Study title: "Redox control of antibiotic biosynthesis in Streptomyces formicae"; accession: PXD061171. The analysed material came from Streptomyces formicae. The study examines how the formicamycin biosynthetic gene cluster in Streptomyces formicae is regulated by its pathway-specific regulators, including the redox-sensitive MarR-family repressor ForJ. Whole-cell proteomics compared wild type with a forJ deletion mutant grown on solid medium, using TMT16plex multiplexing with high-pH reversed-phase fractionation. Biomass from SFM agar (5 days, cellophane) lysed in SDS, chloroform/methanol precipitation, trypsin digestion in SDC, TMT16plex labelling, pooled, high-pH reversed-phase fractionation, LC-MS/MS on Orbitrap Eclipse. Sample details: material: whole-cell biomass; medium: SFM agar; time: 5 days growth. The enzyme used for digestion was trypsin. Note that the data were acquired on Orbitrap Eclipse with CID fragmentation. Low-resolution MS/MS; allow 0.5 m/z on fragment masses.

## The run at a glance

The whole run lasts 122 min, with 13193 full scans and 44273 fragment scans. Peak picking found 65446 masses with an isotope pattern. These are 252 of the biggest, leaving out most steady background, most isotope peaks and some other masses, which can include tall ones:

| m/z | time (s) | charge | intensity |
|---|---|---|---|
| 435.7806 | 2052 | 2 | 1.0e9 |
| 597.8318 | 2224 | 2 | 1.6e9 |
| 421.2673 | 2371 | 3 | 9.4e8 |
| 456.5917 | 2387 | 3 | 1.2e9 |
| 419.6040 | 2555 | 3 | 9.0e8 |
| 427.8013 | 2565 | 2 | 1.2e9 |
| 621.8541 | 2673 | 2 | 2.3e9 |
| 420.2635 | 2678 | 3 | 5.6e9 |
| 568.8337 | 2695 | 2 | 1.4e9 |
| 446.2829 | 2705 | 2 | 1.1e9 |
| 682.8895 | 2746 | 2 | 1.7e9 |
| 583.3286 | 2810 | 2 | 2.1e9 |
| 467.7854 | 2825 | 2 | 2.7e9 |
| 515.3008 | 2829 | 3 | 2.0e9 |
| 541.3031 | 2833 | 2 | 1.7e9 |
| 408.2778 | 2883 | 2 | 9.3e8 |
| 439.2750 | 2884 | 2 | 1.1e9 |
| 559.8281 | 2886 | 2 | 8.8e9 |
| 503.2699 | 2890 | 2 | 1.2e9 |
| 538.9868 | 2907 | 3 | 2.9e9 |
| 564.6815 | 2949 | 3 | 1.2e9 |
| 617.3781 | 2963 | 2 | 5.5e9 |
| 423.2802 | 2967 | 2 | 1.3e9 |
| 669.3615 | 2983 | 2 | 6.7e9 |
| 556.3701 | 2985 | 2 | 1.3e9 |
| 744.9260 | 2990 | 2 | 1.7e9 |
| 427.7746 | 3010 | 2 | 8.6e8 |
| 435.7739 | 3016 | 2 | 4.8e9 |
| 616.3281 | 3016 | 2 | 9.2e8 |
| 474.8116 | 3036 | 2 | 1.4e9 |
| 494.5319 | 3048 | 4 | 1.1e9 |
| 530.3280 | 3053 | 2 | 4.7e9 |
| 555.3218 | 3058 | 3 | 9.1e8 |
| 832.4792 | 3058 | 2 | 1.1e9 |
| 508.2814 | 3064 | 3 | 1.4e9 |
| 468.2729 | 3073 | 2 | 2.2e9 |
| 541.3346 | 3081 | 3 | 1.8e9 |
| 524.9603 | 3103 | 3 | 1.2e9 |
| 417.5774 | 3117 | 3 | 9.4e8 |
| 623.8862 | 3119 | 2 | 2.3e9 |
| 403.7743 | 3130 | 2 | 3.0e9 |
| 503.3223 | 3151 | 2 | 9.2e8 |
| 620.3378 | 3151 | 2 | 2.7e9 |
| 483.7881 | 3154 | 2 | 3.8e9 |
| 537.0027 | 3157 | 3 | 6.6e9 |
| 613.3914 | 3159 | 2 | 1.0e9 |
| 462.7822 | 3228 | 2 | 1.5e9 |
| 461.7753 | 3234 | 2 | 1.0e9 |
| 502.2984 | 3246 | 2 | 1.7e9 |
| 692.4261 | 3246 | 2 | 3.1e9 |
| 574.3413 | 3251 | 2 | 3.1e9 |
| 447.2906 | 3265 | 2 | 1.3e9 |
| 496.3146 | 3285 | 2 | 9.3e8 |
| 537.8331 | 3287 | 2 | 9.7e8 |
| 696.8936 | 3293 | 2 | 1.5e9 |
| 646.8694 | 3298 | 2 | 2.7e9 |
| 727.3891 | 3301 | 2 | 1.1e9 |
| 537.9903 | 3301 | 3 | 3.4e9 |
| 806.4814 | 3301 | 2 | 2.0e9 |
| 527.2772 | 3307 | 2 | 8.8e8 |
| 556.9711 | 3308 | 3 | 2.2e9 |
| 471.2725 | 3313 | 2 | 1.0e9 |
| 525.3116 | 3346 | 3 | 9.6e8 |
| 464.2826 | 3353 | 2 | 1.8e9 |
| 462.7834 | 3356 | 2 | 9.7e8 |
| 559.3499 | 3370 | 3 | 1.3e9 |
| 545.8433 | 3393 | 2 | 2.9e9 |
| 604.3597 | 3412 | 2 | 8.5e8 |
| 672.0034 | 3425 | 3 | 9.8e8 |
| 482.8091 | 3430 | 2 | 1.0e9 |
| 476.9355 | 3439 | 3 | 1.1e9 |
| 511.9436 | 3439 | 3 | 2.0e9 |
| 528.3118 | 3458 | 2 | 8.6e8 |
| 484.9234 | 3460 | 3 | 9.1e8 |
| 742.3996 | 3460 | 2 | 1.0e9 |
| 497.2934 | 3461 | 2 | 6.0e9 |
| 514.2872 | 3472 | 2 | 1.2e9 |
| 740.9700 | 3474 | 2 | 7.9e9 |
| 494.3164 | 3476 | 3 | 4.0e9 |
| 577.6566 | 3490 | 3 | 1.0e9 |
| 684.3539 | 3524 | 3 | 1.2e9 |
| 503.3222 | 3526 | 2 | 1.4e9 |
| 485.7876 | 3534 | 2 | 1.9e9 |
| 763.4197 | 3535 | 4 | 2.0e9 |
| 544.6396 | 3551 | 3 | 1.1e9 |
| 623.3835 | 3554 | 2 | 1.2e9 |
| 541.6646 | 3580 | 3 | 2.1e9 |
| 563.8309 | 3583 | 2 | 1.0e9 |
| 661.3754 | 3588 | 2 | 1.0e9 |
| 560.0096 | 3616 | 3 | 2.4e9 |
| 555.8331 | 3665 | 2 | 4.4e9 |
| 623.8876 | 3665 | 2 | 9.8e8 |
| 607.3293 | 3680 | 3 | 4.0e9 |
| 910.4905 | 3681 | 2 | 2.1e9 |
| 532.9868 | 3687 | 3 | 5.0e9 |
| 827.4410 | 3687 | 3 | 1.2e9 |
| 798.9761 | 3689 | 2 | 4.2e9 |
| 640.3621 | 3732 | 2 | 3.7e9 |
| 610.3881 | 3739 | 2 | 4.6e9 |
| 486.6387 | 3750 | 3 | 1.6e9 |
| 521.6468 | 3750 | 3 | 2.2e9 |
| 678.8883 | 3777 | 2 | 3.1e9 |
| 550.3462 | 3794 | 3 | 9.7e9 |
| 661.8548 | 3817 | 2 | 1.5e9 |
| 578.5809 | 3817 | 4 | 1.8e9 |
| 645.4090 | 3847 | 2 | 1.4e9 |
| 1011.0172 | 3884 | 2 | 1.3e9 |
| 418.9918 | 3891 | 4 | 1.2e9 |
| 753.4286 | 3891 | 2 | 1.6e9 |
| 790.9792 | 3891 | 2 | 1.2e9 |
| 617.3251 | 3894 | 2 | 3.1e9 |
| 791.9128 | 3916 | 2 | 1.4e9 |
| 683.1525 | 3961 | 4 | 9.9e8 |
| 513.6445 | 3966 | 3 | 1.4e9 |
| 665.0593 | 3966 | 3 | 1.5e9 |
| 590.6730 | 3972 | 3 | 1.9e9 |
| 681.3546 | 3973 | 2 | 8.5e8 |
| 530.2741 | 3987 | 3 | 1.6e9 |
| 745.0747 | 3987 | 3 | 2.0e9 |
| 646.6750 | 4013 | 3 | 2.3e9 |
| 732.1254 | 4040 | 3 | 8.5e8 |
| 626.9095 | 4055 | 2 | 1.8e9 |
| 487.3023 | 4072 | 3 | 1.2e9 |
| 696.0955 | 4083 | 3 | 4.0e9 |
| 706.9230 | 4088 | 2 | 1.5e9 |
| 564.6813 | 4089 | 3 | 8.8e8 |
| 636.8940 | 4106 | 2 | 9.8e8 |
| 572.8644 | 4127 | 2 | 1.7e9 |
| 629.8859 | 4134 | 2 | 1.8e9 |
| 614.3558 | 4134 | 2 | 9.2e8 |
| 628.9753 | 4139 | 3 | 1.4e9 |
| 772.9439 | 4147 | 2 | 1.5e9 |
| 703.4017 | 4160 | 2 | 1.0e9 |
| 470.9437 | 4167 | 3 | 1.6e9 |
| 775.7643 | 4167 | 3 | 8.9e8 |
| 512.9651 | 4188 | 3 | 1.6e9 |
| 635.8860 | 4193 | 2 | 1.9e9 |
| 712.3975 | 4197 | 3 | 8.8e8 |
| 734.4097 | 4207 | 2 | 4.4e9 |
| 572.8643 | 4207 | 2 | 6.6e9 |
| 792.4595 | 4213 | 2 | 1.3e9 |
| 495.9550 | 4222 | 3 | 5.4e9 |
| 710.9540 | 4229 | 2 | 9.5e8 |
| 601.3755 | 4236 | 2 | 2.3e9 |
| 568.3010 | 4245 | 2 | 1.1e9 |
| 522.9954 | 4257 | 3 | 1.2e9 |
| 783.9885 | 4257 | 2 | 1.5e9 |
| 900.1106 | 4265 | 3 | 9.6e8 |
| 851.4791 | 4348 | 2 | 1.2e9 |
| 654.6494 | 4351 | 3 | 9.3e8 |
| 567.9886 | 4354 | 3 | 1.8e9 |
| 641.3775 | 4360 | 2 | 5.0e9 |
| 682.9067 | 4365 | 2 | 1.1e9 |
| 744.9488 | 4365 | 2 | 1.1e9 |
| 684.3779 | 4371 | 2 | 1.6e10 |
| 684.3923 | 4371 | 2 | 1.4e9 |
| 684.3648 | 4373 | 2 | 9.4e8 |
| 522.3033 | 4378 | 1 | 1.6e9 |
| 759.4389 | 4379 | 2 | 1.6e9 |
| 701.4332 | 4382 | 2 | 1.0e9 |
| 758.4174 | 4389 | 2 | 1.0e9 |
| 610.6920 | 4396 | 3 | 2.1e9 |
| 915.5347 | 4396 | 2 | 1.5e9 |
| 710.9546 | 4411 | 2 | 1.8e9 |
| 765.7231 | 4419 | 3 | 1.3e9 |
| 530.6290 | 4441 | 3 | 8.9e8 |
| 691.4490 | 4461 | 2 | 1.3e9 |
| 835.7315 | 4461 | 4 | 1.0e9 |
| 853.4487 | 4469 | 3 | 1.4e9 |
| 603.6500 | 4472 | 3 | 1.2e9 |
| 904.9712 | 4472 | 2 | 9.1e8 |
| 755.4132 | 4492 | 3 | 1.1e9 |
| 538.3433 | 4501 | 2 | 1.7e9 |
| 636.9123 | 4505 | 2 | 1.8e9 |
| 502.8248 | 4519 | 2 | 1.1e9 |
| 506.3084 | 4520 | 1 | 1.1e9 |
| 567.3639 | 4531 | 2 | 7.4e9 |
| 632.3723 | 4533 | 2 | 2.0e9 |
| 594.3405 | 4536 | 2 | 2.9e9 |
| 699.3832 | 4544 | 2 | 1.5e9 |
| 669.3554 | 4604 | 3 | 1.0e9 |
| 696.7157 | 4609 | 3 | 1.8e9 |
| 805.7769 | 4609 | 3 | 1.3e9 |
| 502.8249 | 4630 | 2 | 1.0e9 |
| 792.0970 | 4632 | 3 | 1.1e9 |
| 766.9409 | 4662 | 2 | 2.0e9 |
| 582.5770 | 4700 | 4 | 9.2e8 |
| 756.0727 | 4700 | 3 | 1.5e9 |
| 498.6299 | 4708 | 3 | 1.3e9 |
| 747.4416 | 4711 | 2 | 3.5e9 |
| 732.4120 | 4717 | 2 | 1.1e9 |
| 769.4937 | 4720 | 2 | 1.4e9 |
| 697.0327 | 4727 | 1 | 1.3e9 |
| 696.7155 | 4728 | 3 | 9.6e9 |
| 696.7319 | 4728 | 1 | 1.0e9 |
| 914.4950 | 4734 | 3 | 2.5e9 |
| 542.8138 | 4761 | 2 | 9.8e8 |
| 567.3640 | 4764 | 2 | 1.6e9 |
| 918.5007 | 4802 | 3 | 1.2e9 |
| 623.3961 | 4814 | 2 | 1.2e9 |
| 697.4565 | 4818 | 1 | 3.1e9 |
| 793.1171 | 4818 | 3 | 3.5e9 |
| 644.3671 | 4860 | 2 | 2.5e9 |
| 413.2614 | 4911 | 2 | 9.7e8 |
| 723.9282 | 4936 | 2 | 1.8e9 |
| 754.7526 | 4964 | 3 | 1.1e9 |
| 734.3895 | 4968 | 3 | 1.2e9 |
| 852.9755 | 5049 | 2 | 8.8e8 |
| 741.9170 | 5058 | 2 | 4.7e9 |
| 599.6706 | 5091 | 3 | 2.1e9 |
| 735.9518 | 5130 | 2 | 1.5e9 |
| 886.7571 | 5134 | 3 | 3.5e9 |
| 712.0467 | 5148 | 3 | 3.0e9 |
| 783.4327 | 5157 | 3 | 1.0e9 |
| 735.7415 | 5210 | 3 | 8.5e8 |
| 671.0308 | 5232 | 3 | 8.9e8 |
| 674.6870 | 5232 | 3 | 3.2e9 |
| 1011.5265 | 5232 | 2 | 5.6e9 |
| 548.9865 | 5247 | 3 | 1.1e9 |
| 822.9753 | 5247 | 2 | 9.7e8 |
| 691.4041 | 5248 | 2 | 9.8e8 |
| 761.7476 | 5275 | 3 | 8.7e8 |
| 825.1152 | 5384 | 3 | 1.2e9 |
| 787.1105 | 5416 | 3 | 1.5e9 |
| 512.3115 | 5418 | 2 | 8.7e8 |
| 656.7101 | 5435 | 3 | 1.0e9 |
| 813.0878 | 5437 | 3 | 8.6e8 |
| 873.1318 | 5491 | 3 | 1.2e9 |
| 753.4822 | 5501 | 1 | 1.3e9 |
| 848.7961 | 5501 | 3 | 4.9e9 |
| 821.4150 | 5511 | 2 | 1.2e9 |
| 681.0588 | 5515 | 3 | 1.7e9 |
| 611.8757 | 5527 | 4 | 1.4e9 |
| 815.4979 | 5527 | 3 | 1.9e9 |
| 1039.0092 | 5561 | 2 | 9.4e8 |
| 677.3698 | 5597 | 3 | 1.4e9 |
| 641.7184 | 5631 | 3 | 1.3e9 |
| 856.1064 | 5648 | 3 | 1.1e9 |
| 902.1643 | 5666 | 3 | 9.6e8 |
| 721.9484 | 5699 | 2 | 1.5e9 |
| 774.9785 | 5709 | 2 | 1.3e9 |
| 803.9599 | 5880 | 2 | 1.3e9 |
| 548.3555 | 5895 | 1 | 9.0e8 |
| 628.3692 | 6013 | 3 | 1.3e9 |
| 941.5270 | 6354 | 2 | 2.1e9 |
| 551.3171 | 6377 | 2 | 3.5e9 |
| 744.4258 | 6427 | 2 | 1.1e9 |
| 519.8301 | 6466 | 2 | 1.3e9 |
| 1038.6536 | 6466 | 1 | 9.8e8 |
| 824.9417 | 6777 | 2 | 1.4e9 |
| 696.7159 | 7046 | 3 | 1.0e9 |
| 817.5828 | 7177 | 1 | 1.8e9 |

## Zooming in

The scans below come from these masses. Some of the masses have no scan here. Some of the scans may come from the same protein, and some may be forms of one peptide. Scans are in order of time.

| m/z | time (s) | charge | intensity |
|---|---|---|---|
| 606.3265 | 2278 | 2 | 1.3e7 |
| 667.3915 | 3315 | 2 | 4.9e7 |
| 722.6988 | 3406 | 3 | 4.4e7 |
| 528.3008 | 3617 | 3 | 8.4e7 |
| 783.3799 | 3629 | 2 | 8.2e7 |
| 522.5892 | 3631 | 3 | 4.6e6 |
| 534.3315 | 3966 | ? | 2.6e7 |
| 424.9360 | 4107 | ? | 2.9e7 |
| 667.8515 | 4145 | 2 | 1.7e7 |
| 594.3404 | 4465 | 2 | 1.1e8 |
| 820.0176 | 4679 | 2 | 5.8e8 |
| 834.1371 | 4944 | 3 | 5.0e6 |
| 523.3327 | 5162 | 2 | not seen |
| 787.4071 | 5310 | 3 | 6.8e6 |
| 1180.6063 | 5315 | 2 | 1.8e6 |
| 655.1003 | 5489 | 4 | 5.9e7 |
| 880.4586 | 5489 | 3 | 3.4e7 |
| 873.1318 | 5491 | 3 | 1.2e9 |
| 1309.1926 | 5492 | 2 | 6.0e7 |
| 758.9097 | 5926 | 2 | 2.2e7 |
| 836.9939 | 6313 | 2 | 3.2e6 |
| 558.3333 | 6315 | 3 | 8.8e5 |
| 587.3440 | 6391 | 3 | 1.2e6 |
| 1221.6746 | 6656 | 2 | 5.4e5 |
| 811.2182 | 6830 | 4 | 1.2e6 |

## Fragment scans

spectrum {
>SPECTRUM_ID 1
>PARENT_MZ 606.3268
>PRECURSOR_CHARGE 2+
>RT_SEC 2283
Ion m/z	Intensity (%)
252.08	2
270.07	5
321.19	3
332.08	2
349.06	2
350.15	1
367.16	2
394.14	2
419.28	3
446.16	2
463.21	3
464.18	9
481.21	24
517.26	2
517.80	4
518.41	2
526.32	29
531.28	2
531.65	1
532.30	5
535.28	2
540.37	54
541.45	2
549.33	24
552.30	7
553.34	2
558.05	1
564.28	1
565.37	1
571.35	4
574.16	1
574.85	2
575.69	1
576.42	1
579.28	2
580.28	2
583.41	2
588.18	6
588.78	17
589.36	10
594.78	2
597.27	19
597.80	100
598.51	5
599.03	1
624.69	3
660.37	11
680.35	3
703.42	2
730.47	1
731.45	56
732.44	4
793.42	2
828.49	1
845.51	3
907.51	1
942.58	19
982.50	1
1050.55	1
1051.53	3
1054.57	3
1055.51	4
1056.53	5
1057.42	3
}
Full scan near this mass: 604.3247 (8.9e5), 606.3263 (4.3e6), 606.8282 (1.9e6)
Matched peaks:
  270.07 y2
  419.28 b1
  463.21 y4-H2O
  464.18 y4-NH3
  481.21 y4
  532.30 b2
  540.37 b8^2
  552.30 y5
  553.34 y5 M+1
  571.35 b3-H2O
  589.36 b3
  597.80 prec-H2O^2
  660.37 b4
  680.35 y7
  731.45 b5
  732.44 b5 M+1
  942.58 b7
  1051.53 a8
Putative IDs:
- [TMTpro]-NIGAAPNHN	near certain
Protein: Dolichol-phosphate mannosyltransferase in lipid-linked oligosaccharide synthesis cluster (KY5_0150c, A0A291Q0Y8)

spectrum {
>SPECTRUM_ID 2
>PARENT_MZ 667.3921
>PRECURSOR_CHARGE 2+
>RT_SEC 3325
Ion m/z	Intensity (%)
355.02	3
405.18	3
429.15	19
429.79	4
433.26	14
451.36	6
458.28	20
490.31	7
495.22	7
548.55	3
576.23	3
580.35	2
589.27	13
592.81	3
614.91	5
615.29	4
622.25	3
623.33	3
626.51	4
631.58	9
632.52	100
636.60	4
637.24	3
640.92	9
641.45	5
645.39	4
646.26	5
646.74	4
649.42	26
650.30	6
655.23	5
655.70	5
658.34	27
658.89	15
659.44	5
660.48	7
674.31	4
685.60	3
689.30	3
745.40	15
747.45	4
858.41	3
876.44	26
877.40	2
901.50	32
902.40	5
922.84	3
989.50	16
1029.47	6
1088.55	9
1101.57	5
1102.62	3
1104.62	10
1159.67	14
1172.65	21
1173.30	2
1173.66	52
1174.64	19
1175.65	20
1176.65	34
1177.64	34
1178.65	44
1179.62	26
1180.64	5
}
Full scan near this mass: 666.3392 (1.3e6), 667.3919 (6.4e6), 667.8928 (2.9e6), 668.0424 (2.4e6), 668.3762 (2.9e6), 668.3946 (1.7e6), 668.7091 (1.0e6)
Matched peaks:
  405.18 a1
  433.26 b1
  451.36 y9^2
  458.28 y4
  490.31 b2
  589.27 b3
  658.34 prec-H2O^2
  660.48 b4
  674.31 y6
  745.40 y7
  747.45 b5
  858.41 b6-H2O
  876.44 b6
  877.40 b6 M+1
  901.50 y9
  902.40 y9 M+1
  989.50 b7
  1088.55 b8
  1159.67 b9
Putative IDs:
- [TMTpro]-QGVASEIVAR	near certain
Protein: Phenazine biosynthesis protein PhzF like (KY5_0212, A0A291Q0I2)

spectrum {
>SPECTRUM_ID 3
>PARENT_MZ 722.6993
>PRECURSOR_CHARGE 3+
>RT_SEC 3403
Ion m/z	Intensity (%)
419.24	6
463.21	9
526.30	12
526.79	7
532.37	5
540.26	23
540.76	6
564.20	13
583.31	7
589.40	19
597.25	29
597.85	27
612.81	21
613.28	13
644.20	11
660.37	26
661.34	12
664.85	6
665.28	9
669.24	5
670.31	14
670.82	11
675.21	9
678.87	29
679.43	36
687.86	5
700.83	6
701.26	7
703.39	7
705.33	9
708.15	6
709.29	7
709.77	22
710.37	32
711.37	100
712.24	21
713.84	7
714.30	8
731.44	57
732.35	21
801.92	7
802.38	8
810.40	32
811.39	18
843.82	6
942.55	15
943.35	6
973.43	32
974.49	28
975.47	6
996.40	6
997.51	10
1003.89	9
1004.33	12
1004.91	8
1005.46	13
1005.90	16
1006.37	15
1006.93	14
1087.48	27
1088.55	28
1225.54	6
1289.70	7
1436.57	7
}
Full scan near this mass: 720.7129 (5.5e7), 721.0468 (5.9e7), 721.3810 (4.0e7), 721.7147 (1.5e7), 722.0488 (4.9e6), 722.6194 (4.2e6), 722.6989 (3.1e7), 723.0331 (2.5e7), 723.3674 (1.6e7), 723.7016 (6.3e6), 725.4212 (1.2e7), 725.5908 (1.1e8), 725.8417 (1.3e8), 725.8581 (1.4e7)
Compared with scan 1, this peptide measures about 954.44 Da heavier. Shared peaks include that scan's b1, b2, b3, b4, b5, b7 and b8^2.
Matched peaks:
  419.24 b1
  463.21 y3
  532.37 b2
  540.26 b8^2
  564.20 y4
  583.31 y15^3
  589.40 b3
  597.25 b9^2
  612.81 y9^2
  660.37 b4
  661.34 b4 M+1
  678.87 b10^2
  709.29 y11-H2O^2
  711.37 y5
  712.24 y5 M+1
  731.44 b5
  732.35 b5 M+1
  802.38 b12^2
  810.40 y6
  811.39 y6 M+1
  942.55 b7
  943.35 b7 M+1
  973.43 y7
  996.40 b15^2
  1087.48 y8
Putative IDs:
- [TMTpro]-NIGAAPNHNYVFTQC[Carbamidomethyl]R	near certain
Protein: Dolichol-phosphate mannosyltransferase in lipid-linked oligosaccharide synthesis cluster (KY5_0150c, A0A291Q0Y8)

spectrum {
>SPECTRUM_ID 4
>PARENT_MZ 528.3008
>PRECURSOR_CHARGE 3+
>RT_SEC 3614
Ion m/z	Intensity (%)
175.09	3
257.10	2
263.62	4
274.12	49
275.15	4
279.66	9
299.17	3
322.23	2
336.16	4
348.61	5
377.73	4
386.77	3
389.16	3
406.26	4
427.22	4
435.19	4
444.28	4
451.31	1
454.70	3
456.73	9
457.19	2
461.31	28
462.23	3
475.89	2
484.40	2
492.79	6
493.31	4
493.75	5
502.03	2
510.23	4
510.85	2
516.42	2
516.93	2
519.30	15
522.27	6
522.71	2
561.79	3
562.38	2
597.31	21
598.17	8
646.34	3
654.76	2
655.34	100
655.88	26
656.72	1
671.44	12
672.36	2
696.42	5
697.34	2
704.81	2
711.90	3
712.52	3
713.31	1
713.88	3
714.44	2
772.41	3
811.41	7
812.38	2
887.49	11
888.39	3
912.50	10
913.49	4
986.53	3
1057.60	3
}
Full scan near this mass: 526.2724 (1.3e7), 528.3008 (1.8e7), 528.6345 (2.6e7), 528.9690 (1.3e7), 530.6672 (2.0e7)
Matched peaks:
  175.09 y1
  263.62 y4^2
  274.12 y2
  279.66 b3^2
  348.61 y6^2
  389.16 y3
  406.26 y7^2
  456.73 y8^2
  461.31 b2
  462.23 b2 M+1
  561.79 y10^2
  597.31 y5
  598.17 y5 M+1
  655.34 b10^2
  671.44 b4
  672.36 b4 M+1
  696.42 y6
  697.34 y6 M+1
  704.81 b11^2
  772.41 b5
  811.41 y7
  812.38 y7 M+1
  887.49 b6
  888.39 b6 M+1
  912.50 y8
  913.49 y8 M+1
  986.53 b7
  1057.60 b8
Putative IDs:
- [TMTpro]-GVPITDVAHDVR	near certain
Protein: Alkaline shock protein 23 (KY5_6522c, A0A291QIA6)

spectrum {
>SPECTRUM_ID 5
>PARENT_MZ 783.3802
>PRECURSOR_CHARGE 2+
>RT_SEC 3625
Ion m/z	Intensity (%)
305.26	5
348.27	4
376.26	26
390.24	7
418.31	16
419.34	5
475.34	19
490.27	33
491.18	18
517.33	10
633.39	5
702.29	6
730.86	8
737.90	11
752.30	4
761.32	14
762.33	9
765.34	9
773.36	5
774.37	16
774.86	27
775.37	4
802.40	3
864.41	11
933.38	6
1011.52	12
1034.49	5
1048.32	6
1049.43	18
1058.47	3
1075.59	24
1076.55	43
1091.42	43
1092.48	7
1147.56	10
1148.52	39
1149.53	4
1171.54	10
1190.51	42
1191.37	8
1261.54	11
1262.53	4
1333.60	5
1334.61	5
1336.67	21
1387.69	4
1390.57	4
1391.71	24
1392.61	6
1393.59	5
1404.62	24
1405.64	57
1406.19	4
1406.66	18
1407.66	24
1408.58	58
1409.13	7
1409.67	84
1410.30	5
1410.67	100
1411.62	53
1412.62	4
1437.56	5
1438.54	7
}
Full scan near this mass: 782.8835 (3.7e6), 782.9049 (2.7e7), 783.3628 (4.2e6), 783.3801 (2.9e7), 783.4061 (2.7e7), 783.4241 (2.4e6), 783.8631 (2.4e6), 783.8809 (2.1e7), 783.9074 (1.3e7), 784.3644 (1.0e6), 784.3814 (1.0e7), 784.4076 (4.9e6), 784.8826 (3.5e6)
Matched peaks:
  348.27 a1
  376.26 b1
  475.34 b2
  633.39 b4
  702.29 y5
  773.36 y6
  774.37 prec-H2O^2
  864.41 b6
  933.38 y7
  1011.52 b7
  1034.49 y8
  1091.42 y9
  1092.48 y9 M+1
  1171.54 b8
  1190.51 y10
  1191.37 y10 M+1
  1334.61 b9
  1391.71 b10
  1392.61 b10 M+1
Putative IDs:
- [TMTpro]-AVGTC[Carbamidomethyl]AFC[Carbamidomethyl]YGR	near certain
Protein: DNA-directed RNA polymerase subunit beta' (rpoC, A0A291QEE4)

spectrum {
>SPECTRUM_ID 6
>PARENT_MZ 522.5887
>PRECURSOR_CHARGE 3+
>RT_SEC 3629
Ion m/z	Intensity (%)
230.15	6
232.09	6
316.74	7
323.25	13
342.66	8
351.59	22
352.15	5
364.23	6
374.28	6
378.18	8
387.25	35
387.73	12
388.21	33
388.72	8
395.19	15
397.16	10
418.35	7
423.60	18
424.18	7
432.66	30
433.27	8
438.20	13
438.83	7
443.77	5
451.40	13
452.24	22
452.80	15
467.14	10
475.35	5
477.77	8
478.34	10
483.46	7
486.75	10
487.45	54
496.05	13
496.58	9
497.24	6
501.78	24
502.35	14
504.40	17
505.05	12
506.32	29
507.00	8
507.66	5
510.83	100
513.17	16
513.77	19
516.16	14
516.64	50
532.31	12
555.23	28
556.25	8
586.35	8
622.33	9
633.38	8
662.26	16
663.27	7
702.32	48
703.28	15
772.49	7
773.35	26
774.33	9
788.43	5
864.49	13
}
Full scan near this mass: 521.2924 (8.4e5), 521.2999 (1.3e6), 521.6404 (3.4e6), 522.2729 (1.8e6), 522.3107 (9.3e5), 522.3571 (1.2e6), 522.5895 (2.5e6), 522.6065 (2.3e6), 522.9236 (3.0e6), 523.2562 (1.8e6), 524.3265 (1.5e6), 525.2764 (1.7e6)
Same neutral mass as scan 5, at another charge and at about the same time. Shared peaks include that scan's b2, b4, b6, y5 and y6.
Matched peaks:
  232.09 y2
  351.59 y5^2
  387.25 y6^2
  395.19 y3
  397.16 b5^2
  432.66 b6^2
  467.14 y7^2
  475.35 b2
  504.40 a3
  506.32 b7^2
  516.64 prec-H2O^3
  532.31 b3
  555.23 y4
  556.25 y4 M+1
  586.35 b8^2
  633.38 b4
  702.32 y5
  703.28 y5 M+1
  773.35 y6
  774.33 y6 M+1
  864.49 b6
Putative IDs:
- [TMTpro]-AVGTC[Carbamidomethyl]AFC[Carbamidomethyl]YGR	near certain
Protein: DNA-directed RNA polymerase subunit beta' (rpoC, A0A291QEE4)

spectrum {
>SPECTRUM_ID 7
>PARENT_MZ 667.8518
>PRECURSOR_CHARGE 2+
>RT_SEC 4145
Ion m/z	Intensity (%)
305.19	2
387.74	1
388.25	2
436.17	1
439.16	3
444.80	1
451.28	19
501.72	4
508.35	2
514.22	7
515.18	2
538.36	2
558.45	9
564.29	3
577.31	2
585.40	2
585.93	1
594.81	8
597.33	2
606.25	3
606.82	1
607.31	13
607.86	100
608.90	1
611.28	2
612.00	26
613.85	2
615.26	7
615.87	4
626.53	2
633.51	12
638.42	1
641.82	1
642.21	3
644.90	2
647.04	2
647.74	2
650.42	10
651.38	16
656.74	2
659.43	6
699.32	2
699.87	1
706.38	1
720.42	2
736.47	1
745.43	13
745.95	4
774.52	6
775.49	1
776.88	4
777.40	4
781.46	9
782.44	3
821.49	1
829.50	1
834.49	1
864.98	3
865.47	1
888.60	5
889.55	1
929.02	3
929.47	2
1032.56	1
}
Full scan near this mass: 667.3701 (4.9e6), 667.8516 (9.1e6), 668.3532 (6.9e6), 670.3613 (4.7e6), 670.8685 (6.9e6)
Matched peaks: none
Putative IDs: no reliable match

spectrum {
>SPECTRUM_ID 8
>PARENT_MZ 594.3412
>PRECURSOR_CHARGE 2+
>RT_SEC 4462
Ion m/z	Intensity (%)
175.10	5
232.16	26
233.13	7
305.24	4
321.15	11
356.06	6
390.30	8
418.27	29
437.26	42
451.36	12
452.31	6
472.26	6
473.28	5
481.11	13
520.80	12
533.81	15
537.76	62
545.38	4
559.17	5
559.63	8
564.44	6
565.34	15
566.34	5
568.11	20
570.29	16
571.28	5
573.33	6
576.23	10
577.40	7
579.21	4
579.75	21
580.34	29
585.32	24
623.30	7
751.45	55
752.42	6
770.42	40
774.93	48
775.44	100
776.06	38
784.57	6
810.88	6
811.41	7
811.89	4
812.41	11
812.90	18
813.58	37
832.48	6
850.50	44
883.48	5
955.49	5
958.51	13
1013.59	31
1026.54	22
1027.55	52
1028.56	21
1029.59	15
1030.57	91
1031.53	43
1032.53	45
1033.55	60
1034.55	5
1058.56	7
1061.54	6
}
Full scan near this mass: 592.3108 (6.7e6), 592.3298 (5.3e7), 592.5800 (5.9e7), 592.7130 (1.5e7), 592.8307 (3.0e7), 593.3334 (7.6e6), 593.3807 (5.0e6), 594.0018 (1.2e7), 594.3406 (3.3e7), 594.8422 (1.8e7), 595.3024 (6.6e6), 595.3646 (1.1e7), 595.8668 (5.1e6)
Matched peaks:
  175.10 y1
  321.15 y2-NH3
  390.30 a1
  418.27 b1
  437.26 y3
  565.34 b2
  585.32 prec-H2O^2
  623.30 y5
  751.45 b4
  770.42 y6
  832.48 b5-H2O
  850.50 b5
  1013.59 b6
Putative IDs:
- [TMTpro]-IFGEVYR	near certain
Protein: Tellurium resistance protein TerD (KY5_2443c, A0A291Q6W0)

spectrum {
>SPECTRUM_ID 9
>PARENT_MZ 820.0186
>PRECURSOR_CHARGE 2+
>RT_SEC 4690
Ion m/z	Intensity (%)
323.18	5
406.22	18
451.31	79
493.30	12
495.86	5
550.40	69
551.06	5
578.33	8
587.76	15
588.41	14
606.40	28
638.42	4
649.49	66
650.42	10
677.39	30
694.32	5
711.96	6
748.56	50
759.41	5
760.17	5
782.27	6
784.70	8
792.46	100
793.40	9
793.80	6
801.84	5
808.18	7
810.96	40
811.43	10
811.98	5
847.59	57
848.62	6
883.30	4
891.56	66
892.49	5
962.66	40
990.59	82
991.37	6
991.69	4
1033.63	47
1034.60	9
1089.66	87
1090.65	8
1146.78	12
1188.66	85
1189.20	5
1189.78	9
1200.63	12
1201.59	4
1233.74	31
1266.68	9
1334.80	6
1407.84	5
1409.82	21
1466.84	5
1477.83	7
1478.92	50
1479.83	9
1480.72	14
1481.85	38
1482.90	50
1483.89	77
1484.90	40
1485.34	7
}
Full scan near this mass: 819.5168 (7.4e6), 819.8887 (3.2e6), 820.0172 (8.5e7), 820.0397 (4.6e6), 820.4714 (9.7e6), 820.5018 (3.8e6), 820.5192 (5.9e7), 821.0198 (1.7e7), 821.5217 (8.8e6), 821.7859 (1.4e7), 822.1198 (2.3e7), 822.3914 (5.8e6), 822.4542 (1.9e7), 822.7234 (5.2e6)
Matched peaks:
  406.22 b1
  451.31 y1
  493.30 b2
  550.40 y2
  578.33 a3
  588.41 b3-H2O
  606.40 b3
  649.49 y3
  650.42 y3 M+1
  677.39 b4
  748.56 y4
  792.46 b5
  793.40 b5 M+1
  810.96 prec-H2O^2
  847.59 y5
  848.62 y5 M+1
  891.56 b6
  892.49 b6 M+1
  962.66 y6
  990.59 b7
  1033.63 y7
  1034.60 y7 M+1
  1089.66 b8
  1090.65 b8 M+1
  1146.78 y8
  1188.66 b9
  1233.74 y9
Putative IDs:
- [TMTpro]-TSIADVVVVK[TMTpro]	near certain
Protein: Alkaline shock protein 23 (KY5_6522c, A0A291QIA6)

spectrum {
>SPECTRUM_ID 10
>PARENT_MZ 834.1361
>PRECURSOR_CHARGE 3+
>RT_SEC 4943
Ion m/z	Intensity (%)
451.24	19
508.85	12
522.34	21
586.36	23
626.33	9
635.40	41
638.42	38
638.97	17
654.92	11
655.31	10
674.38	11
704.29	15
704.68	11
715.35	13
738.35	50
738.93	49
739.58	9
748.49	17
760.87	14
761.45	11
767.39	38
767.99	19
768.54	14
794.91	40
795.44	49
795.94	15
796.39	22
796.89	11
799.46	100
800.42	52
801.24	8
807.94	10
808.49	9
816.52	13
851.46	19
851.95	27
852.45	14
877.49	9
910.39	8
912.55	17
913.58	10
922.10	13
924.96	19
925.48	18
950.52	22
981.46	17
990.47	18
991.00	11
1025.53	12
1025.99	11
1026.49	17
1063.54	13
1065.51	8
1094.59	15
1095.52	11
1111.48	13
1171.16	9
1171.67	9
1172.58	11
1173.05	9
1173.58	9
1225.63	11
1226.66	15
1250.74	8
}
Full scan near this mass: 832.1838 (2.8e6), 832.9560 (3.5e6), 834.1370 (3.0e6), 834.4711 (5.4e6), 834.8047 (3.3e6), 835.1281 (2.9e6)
Matched peaks:
  508.85 b6^2
  638.42 b9^2
  738.35 b11^2
  795.44 b12^2
  799.46 y7
  800.42 y7 M+1
  851.46 b13^2
  912.55 y8
  913.58 y8 M+1
  1025.53 y9
  1225.63 y11
Putative IDs:
- [TMTpro]-RVTIIESGDAELLPGELVER	very likely
Protein: DNA-directed RNA polymerase subunit beta' (rpoC, A0A291QEE4)

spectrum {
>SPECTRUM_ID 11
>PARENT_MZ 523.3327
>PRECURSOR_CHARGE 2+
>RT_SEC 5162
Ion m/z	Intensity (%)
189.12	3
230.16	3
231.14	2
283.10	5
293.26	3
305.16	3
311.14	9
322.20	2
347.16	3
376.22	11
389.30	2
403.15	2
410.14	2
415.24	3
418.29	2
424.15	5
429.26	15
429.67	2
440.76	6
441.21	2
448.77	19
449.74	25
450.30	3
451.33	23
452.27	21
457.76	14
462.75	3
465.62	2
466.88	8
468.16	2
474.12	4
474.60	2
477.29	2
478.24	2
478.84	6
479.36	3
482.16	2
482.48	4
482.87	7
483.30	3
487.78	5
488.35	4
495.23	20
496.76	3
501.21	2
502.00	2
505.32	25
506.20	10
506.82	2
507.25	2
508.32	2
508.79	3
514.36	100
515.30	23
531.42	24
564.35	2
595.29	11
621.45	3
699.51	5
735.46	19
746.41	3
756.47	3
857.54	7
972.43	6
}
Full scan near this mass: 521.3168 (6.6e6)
Matched peaks:
  189.12 y2
  347.16 y4
  514.36 prec-H2O^2
  531.42 b2
  699.51 b4
  756.47 b5
  857.54 b6
Putative IDs:
- [TMTpro]-LIPAGTGL	very likely
Protein: DNA-directed RNA polymerase subunit beta' (rpoC, A0A291QEE4)

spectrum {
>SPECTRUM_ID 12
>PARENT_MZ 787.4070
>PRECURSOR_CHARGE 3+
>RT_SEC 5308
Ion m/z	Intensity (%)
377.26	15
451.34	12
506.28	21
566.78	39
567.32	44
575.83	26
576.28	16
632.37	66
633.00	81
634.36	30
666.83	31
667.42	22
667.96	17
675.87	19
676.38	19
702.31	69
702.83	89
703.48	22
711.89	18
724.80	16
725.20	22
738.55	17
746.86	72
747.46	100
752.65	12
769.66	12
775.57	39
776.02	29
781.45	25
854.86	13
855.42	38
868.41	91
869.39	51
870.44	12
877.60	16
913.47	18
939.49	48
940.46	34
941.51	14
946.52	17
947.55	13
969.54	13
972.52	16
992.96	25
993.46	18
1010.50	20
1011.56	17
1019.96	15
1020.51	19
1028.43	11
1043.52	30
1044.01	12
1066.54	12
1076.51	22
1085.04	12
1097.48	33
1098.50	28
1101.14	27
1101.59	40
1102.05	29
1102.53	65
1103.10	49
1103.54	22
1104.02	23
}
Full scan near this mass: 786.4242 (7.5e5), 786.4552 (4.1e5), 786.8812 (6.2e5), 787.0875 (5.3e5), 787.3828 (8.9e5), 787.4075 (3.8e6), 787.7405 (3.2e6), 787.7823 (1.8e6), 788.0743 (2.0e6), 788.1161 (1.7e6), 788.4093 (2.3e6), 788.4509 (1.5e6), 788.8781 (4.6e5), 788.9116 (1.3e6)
Matched peaks:
  377.26 y3
  506.28 y4
  576.28 b3
  632.37 b9^2
  634.36 y5
  666.83 b10-H2O^2
  675.87 b10^2
  746.86 b12^2
  781.45 y6
  868.41 y7
  869.39 y7 M+1
  877.60 b6
  939.49 y8
  940.46 y8 M+1
  946.52 b7-H2O
  992.96 y18^2 or b16^2
  1010.50 y9
  1043.52 b17^2
  1097.48 y10
  1098.50 y10 M+1
Putative IDs:
- [TMTpro]-ASLATESWLSAASFQETTR	near certain
Protein: DNA-directed RNA polymerase subunit beta' (rpoC, A0A291QEE4)

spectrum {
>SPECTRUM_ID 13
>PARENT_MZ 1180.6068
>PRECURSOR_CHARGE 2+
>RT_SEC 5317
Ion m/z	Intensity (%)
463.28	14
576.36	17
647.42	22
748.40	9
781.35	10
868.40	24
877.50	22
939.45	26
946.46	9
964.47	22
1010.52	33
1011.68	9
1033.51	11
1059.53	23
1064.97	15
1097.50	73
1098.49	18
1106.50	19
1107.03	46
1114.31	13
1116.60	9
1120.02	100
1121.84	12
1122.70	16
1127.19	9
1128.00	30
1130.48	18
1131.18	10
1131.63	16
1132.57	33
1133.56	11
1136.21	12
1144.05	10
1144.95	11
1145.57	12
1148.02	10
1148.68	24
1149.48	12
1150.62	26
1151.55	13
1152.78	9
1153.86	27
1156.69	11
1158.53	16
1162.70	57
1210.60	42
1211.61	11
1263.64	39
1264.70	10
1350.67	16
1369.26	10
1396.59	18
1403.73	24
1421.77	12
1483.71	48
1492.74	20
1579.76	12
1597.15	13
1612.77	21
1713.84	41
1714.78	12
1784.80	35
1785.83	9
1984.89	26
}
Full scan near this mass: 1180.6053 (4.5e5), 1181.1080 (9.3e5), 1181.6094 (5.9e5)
Same neutral mass as scan 12, at another charge and at about the same time. The peaks in common include scan 12's b3, b6, y6, y7, y8, y9 and y10.
Matched peaks:
  463.28 b2
  576.36 b3
  647.42 b4
  748.40 b5
  781.35 y6
  868.40 y7
  877.50 b6
  939.45 y8
  946.46 b7-H2O
  964.47 b7
  1010.52 y9
  1011.68 y9 M+1
  1097.50 y10
  1098.49 y10 M+1
  1122.70 a8
  1132.57 b8-H2O
  1133.56 b8-H2O M+1
  1150.62 b8
  1151.55 b8 M+1
  1210.60 y11
  1211.61 y11 M+1
  1263.64 b9
  1264.70 b9 M+1
  1350.67 b10
  1396.59 y12
  1403.73 b11-H2O
  1421.77 b11
  1483.71 y13
  1492.74 b12
  1579.76 b13
  1612.77 y14
  1713.84 y15
  1714.78 y15 M+1
  1784.80 y16
  1785.83 y16 M+1
  1984.89 y18
Putative IDs:
- [TMTpro]-ASLATESWLSAASFQETTR	near certain
Protein: DNA-directed RNA polymerase subunit beta' (rpoC, A0A291QEE4)

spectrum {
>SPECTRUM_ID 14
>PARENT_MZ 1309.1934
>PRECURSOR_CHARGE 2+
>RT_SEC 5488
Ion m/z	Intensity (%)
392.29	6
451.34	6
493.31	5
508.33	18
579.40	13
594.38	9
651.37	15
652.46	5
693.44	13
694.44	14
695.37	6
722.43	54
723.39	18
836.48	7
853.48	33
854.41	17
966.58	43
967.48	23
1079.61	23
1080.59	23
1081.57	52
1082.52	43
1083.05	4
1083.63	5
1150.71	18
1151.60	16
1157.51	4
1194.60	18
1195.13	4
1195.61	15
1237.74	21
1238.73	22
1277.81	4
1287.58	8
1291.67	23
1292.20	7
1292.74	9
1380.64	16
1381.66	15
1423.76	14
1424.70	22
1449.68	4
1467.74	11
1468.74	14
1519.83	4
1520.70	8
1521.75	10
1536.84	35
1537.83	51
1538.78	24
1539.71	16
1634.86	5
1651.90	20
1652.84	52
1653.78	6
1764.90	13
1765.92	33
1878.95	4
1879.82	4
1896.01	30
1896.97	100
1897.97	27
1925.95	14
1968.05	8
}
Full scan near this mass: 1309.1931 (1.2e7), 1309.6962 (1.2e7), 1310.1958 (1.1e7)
Matched peaks:
  392.29 b1
  451.34 y1
  493.31 b2
  508.33 y2
  579.40 y3
  594.38 b3
  651.37 b4
  652.46 b4 M+1
  693.44 y4
  694.44 a5
  722.43 b5
  723.39 b5 M+1
  836.48 y5-NH3
  853.48 y5
  854.41 y5 M+1
  966.58 y6 or b7
  1079.61 y7
  1081.57 b8
  1082.52 b8 M+1
  1150.71 y8
  1151.60 y8 M+1
  1194.60 b9
  1237.74 y9
  1291.67 b10-H2O
  1380.64 b11
  1381.66 b11 M+1
  1423.76 y11
  1449.68 b12-H2O
  1467.74 b12
  1519.83 y12-NH3
  1520.70 b13-H2O
  1536.84 y12
  1651.90 y13 or b14
  1764.90 b15
  1878.95 y15-NH3
  1879.82 y15-NH3 M+1
  1896.01 y15
  1896.97 a16
Putative IDs:
- [TMTpro]-STTGAPFDLDASALLC[Carbamidomethyl]NAGK[TMTpro]	near certain
Protein: Tellurium resistance protein TerD (KY5_2443c, A0A291Q6W0)

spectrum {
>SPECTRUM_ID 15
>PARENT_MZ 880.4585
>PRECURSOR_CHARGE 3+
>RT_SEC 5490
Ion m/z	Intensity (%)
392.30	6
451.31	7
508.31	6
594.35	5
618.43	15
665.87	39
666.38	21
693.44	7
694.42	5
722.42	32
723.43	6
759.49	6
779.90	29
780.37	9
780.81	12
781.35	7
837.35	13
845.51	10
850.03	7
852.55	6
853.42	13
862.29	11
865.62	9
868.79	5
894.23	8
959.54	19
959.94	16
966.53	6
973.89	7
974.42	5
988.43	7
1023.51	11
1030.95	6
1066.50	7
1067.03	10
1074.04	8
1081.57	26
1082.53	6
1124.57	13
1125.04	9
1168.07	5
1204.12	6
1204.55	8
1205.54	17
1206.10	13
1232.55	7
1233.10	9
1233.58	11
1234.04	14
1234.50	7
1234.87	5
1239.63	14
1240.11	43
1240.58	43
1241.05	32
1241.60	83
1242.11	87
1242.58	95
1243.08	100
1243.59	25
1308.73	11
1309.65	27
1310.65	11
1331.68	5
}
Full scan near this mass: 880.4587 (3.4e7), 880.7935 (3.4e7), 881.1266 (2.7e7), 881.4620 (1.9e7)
Matched peaks:
  392.30 b1
  451.31 y1
  508.31 y2
  594.35 b3
  666.38 b10^2
  693.44 y4
  722.42 b5
  779.90 y12^2
  837.35 y13^2 or b14^2
  853.42 y5
  894.23 b15^2
  959.54 y15^2
  1023.51 y17^2
  1030.95 b17^2
  1066.50 b18^2
  1074.04 y18^2
  1081.57 b8
  1082.53 b8 M+1
  1124.57 y19^2
  1308.73 y10
  1331.68 b10
Putative IDs:
- [TMTpro]-STTGAPFDLDASALLC[Carbamidomethyl]NAGK[TMTpro] with a sodium ion in place of a proton (+21.982 Da); the site is not settled	toss-up
Protein: Tellurium resistance protein TerD (KY5_2443c, A0A291Q6W0), if the peptide is right

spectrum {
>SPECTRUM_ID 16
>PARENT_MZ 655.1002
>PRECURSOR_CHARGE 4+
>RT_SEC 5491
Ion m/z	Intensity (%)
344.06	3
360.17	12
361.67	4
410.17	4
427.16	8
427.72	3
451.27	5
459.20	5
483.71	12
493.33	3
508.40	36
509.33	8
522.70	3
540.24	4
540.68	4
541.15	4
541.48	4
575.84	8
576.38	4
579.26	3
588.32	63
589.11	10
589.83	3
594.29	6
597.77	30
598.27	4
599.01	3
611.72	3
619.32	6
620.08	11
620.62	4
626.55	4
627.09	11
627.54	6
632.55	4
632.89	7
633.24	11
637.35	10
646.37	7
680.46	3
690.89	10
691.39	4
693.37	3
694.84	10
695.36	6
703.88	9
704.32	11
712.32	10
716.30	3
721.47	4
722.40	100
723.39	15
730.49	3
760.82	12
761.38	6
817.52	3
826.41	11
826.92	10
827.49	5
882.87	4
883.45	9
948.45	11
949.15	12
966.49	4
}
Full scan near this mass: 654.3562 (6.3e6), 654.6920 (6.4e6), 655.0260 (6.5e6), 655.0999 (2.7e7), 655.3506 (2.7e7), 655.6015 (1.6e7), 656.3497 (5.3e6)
Same neutral mass as scan 14, in a different charge state and at about the same time. Recurring here: that scan's b2, b3, b5, y1, y2, y3 and y4.
Matched peaks:
  451.27 y1
  483.71 y6^2 or b7^2
  493.33 b2
  508.40 y2
  509.33 y2 M+1
  579.26 y3
  594.29 b3
  597.77 b9^2
  633.24 b4-H2O
  690.89 b11^2
  693.37 y4
  712.32 y11^2
  722.40 b5
  723.39 b5 M+1
  826.41 y13^2 or b14^2
  883.45 b15^2
Putative IDs:
- [TMTpro]-STTGAPFDLDASALLC[Carbamidomethyl]NAGK[TMTpro]	near certain
Protein: Tellurium resistance protein TerD (KY5_2443c, A0A291Q6W0)

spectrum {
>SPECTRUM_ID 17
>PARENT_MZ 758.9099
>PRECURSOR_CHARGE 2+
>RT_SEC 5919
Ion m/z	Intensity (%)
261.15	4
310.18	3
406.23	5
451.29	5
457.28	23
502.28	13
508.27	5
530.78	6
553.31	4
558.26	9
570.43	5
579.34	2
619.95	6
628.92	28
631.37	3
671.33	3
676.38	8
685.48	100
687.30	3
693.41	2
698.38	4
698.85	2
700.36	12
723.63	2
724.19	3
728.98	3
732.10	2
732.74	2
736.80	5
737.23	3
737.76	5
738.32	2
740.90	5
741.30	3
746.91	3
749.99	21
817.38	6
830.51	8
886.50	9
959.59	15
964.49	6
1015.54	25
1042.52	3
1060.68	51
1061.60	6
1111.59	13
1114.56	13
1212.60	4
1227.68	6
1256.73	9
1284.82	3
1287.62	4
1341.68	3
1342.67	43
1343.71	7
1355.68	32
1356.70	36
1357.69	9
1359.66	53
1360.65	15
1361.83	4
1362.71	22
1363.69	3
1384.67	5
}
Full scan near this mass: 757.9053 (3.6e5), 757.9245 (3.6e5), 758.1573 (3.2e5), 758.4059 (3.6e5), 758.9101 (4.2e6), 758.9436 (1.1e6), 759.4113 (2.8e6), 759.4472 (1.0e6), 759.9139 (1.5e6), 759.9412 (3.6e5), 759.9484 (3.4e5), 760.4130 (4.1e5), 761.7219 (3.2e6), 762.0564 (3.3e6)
Matched peaks:
  406.23 b1
  502.28 y4
  553.31 b2
  631.37 y5
  700.36 b3
  749.99 prec-H2O^2
  817.38 y6
  886.50 b4
  964.49 y7
  1015.54 b5
  1111.59 y8
  1114.56 b6
  1227.68 b7
  1342.67 b8
  1343.71 b8 M+1
Putative IDs:
- [TMTpro]-TFFWEVIDR	near certain
Protein: 4-hydroxyphenylpyruvate dioxygenase (KY5_6719, A0A291QJN3)

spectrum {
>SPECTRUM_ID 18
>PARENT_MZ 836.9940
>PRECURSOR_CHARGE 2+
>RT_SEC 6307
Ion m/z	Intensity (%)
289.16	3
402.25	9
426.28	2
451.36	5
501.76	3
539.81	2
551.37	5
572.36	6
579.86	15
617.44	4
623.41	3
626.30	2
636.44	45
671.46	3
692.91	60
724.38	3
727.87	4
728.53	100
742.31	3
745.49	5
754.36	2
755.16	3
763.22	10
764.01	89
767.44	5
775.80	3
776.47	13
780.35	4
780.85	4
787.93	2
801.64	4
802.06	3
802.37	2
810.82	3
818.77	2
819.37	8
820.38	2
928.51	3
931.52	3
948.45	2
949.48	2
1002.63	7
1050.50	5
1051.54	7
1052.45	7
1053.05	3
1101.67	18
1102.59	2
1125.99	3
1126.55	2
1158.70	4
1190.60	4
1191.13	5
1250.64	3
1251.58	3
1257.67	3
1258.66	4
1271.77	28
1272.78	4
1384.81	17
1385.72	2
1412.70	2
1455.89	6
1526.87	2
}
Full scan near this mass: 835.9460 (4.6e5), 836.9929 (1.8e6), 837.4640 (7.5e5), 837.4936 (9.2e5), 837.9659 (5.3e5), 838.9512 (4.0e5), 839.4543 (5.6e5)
Matched peaks:
  289.16 y3
  402.25 y4
  572.36 y6
  671.46 y7
  745.49 b4
  802.37 b5
  928.51 y10
  931.52 b6
  1002.63 b7
  1101.67 b8
  1102.59 b8 M+1
  1158.70 b9
  1271.77 b10
  1272.78 b10 M+1
  1384.81 b11
  1385.72 b11 M+1
  1455.89 b12
  1526.87 b13
Putative IDs:
- [TMTpro]-LVDIGEAVGIIAAQ	near certain
Protein: DNA-directed RNA polymerase subunit beta' (rpoC, A0A291QEE4)

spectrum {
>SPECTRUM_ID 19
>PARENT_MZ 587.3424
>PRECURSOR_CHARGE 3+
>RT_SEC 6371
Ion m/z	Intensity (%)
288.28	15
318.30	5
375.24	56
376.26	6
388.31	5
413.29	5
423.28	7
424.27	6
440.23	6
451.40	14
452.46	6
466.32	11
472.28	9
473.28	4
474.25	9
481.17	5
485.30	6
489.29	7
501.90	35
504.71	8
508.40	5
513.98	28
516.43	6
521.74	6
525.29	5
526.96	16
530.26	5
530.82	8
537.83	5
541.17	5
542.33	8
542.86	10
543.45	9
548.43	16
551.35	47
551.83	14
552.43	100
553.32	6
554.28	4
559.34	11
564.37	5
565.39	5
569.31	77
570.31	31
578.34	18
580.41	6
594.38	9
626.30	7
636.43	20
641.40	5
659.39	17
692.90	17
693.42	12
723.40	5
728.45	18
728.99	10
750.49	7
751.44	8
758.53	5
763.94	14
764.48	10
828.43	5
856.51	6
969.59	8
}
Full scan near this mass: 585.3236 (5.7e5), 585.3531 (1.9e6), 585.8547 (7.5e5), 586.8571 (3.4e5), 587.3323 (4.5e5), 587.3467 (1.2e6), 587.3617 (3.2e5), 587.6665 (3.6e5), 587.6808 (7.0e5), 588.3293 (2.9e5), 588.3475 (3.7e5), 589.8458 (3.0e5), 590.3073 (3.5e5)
Matched peaks:
  472.28 y5-NH3
  501.90 b7^2
  542.33 b8-H2O^2
  551.35 b8^2
  636.43 b10^2
  659.39 y7
  692.90 b11^2
  728.45 b12^2
  758.53 y8
  763.94 b13^2
Putative IDs:
- [TMTpro]-LVDIGEAVGIIAAQS	very likely
Protein: DNA-directed RNA polymerase subunit beta' (rpoC, A0A291QEE4)

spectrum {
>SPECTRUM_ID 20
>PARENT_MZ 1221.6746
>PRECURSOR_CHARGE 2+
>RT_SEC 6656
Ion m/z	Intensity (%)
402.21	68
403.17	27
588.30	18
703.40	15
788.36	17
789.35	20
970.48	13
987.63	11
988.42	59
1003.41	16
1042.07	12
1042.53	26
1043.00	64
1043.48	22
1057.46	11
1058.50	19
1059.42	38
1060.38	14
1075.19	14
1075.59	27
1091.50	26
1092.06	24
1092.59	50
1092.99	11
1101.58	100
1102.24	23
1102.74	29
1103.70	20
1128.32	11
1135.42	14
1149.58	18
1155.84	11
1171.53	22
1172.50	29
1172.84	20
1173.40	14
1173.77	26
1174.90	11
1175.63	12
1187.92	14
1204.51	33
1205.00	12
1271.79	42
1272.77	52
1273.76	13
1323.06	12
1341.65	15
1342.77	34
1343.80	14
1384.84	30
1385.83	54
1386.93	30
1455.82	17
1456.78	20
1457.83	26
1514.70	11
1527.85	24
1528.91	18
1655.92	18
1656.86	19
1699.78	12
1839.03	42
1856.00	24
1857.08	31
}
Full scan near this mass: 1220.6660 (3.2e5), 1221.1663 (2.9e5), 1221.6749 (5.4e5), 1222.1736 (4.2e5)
Compared with scan 18, this peptide measures about 769.36 Da heavier. Recurring here: scan 18's b8, b10, b11 and b12. Shifted by that mass: scan 18's y3 to 1058.50 (y11 here), y4 to 1171.53 (y12 here), y6 to 1341.65 (y14 here).
Matched peaks:
  402.21 y4
  588.30 y6
  788.36 y8
  970.48 y10-NH3
  987.63 y10
  1058.50 y11
  1101.58 b8
  1171.53 y12
  1271.79 b10
  1341.65 y14
  1384.84 b11
  1455.82 b12
Putative IDs:
- [TMTpro]-LVDIGEAVGIIAAQSIGEPGTQ	likely
Protein: DNA-directed RNA polymerase subunit beta' (rpoC, A0A291QEE4), if the peptide is right

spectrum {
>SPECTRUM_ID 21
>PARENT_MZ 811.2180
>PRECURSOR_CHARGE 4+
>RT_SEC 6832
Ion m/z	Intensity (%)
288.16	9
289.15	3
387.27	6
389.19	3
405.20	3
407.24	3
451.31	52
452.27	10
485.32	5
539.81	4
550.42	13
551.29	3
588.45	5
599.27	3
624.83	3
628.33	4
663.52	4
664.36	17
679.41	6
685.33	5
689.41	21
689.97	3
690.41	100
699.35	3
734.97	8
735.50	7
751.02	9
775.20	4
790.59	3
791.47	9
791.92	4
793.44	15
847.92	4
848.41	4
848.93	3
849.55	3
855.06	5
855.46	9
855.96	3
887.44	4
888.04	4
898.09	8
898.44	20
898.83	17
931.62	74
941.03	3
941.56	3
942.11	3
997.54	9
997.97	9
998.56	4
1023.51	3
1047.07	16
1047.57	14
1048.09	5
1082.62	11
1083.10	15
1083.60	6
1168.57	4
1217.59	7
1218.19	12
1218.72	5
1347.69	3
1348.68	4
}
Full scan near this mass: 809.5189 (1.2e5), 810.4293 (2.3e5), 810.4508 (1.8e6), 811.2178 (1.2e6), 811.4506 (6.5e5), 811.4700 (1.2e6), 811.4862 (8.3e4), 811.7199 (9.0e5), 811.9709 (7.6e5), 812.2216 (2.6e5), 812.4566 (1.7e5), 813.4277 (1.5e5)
Matched peaks:
  451.31 y1
  452.27 y1 M+1
  539.81 y7^2
  550.42 y2
  551.29 y2 M+1
  588.45 b3
  624.83 y9^2
  679.41 y3
  734.97 b12^2
  791.47 b13^2 or y4-NH3
  887.44 y14^2
  941.03 b16^2
  997.97 b17^2
  1047.07 b18^2
  1083.10 b19^2
  1218.19 b22^2
Putative IDs:
- [TMTpro]-VIAPANVDLGDVLIDALVANGVEEVK[TMTpro]	very likely
Protein: DNA-directed RNA polymerase subunit beta' (rpoC, A0A291QEE4)

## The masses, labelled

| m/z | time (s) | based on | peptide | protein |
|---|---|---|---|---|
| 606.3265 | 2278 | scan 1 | [TMTpro]-NIGAAPNHN | Dolichol-phosphate mannosyltransferase in lipid-linked oligosaccharide synthesis cluster (A0A291Q0Y8) |
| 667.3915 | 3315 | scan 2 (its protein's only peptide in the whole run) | [TMTpro]-QGVASEIVAR | Phenazine biosynthesis protein PhzF like (A0A291Q0I2) (rests on one peptide) |
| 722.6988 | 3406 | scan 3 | [TMTpro]-NIGAAPNHNYVFTQC[Carbamidomethyl]R | Dolichol-phosphate mannosyltransferase in lipid-linked oligosaccharide synthesis cluster (A0A291Q0Y8) |
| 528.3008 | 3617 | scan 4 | [TMTpro]-GVPITDVAHDVR | Alkaline shock protein 23 (A0A291QIA6) |
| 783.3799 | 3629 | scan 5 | [TMTpro]-AVGTC[Carbamidomethyl]AFC[Carbamidomethyl]YGR | rpoC |
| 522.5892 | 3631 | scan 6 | [TMTpro]-AVGTC[Carbamidomethyl]AFC[Carbamidomethyl]YGR | rpoC |
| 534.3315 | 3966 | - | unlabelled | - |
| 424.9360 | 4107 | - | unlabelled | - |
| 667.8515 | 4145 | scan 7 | unlabelled | - |
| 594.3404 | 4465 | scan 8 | [TMTpro]-IFGEVYR | Tellurium resistance protein TerD (A0A291Q6W0) |
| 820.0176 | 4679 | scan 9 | [TMTpro]-TSIADVVVVK[TMTpro] | Alkaline shock protein 23 (A0A291QIA6) |
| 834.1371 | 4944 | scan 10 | [TMTpro]-RVTIIESGDAELLPGELVER | rpoC |
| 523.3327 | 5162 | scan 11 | [TMTpro]-LIPAGTGL | rpoC |
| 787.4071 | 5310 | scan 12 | [TMTpro]-ASLATESWLSAASFQETTR | rpoC |
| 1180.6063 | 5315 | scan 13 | [TMTpro]-ASLATESWLSAASFQETTR | rpoC |
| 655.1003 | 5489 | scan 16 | [TMTpro]-STTGAPFDLDASALLC[Carbamidomethyl]NAGK[TMTpro] | Tellurium resistance protein TerD (A0A291Q6W0) |
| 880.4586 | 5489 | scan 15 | [TMTpro]-STTGAPFDLDASALLC[Carbamidomethyl]NAGK[TMTpro] with a sodium ion in place of a proton (+21.982 Da); the site is not settled (only a guess) | Tellurium resistance protein TerD (A0A291Q6W0), if the peptide is right |
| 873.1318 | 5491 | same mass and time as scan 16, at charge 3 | [TMTpro]-STTGAPFDLDASALLC[Carbamidomethyl]NAGK[TMTpro] | Tellurium resistance protein TerD (A0A291Q6W0) |
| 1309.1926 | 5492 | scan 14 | [TMTpro]-STTGAPFDLDASALLC[Carbamidomethyl]NAGK[TMTpro] | Tellurium resistance protein TerD (A0A291Q6W0) |
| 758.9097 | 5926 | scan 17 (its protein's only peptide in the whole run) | [TMTpro]-TFFWEVIDR | 4-hydroxyphenylpyruvate dioxygenase (A0A291QJN3) (rests on one peptide) |
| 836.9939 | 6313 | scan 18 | [TMTpro]-LVDIGEAVGIIAAQ | rpoC |
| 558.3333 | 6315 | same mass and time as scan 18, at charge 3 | [TMTpro]-LVDIGEAVGIIAAQ | rpoC |
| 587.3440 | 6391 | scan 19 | [TMTpro]-LVDIGEAVGIIAAQS | rpoC |
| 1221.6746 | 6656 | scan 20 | [TMTpro]-LVDIGEAVGIIAAQSIGEPGTQ (uncertain) | rpoC, if the peptide is right |
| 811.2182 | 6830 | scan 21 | [TMTpro]-VIAPANVDLGDVLIDALVANGVEEVK[TMTpro] | rpoC |

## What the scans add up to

- Scans 1 and 3: 2 peptides of Dolichol-phosphate mannosyltransferase in lipid-linked oligosaccharide synthesis cluster (KY5_0150c, A0A291Q0Y8). These scans cover residues 70-85 of its 315 residues.
- Scans 4 and 9: 2 peptides of Alkaline shock protein 23 (KY5_6522c, A0A291QIA6). These scans cover residues 50-59 and 120-131 of its 173 residues.
- Scans 5, 6, 10, 11, 12, 13, 18, 19 and 21: 7 peptides of DNA-directed RNA polymerase subunit beta' (rpoC, A0A291QEE4). These scans cover residues 930-955, 965-975, 982-996, 1147-1166, 1196-1214 and 1240-1247 of its 1299 residues. Scan 20 may belong here too.
- Scans 8, 14 and 16: 2 peptides of Tellurium resistance protein TerD (KY5_2443c, A0A291Q6W0). These scans cover residues 33-52 and 155-161 of its 191 residues. Scan 15 may belong here too.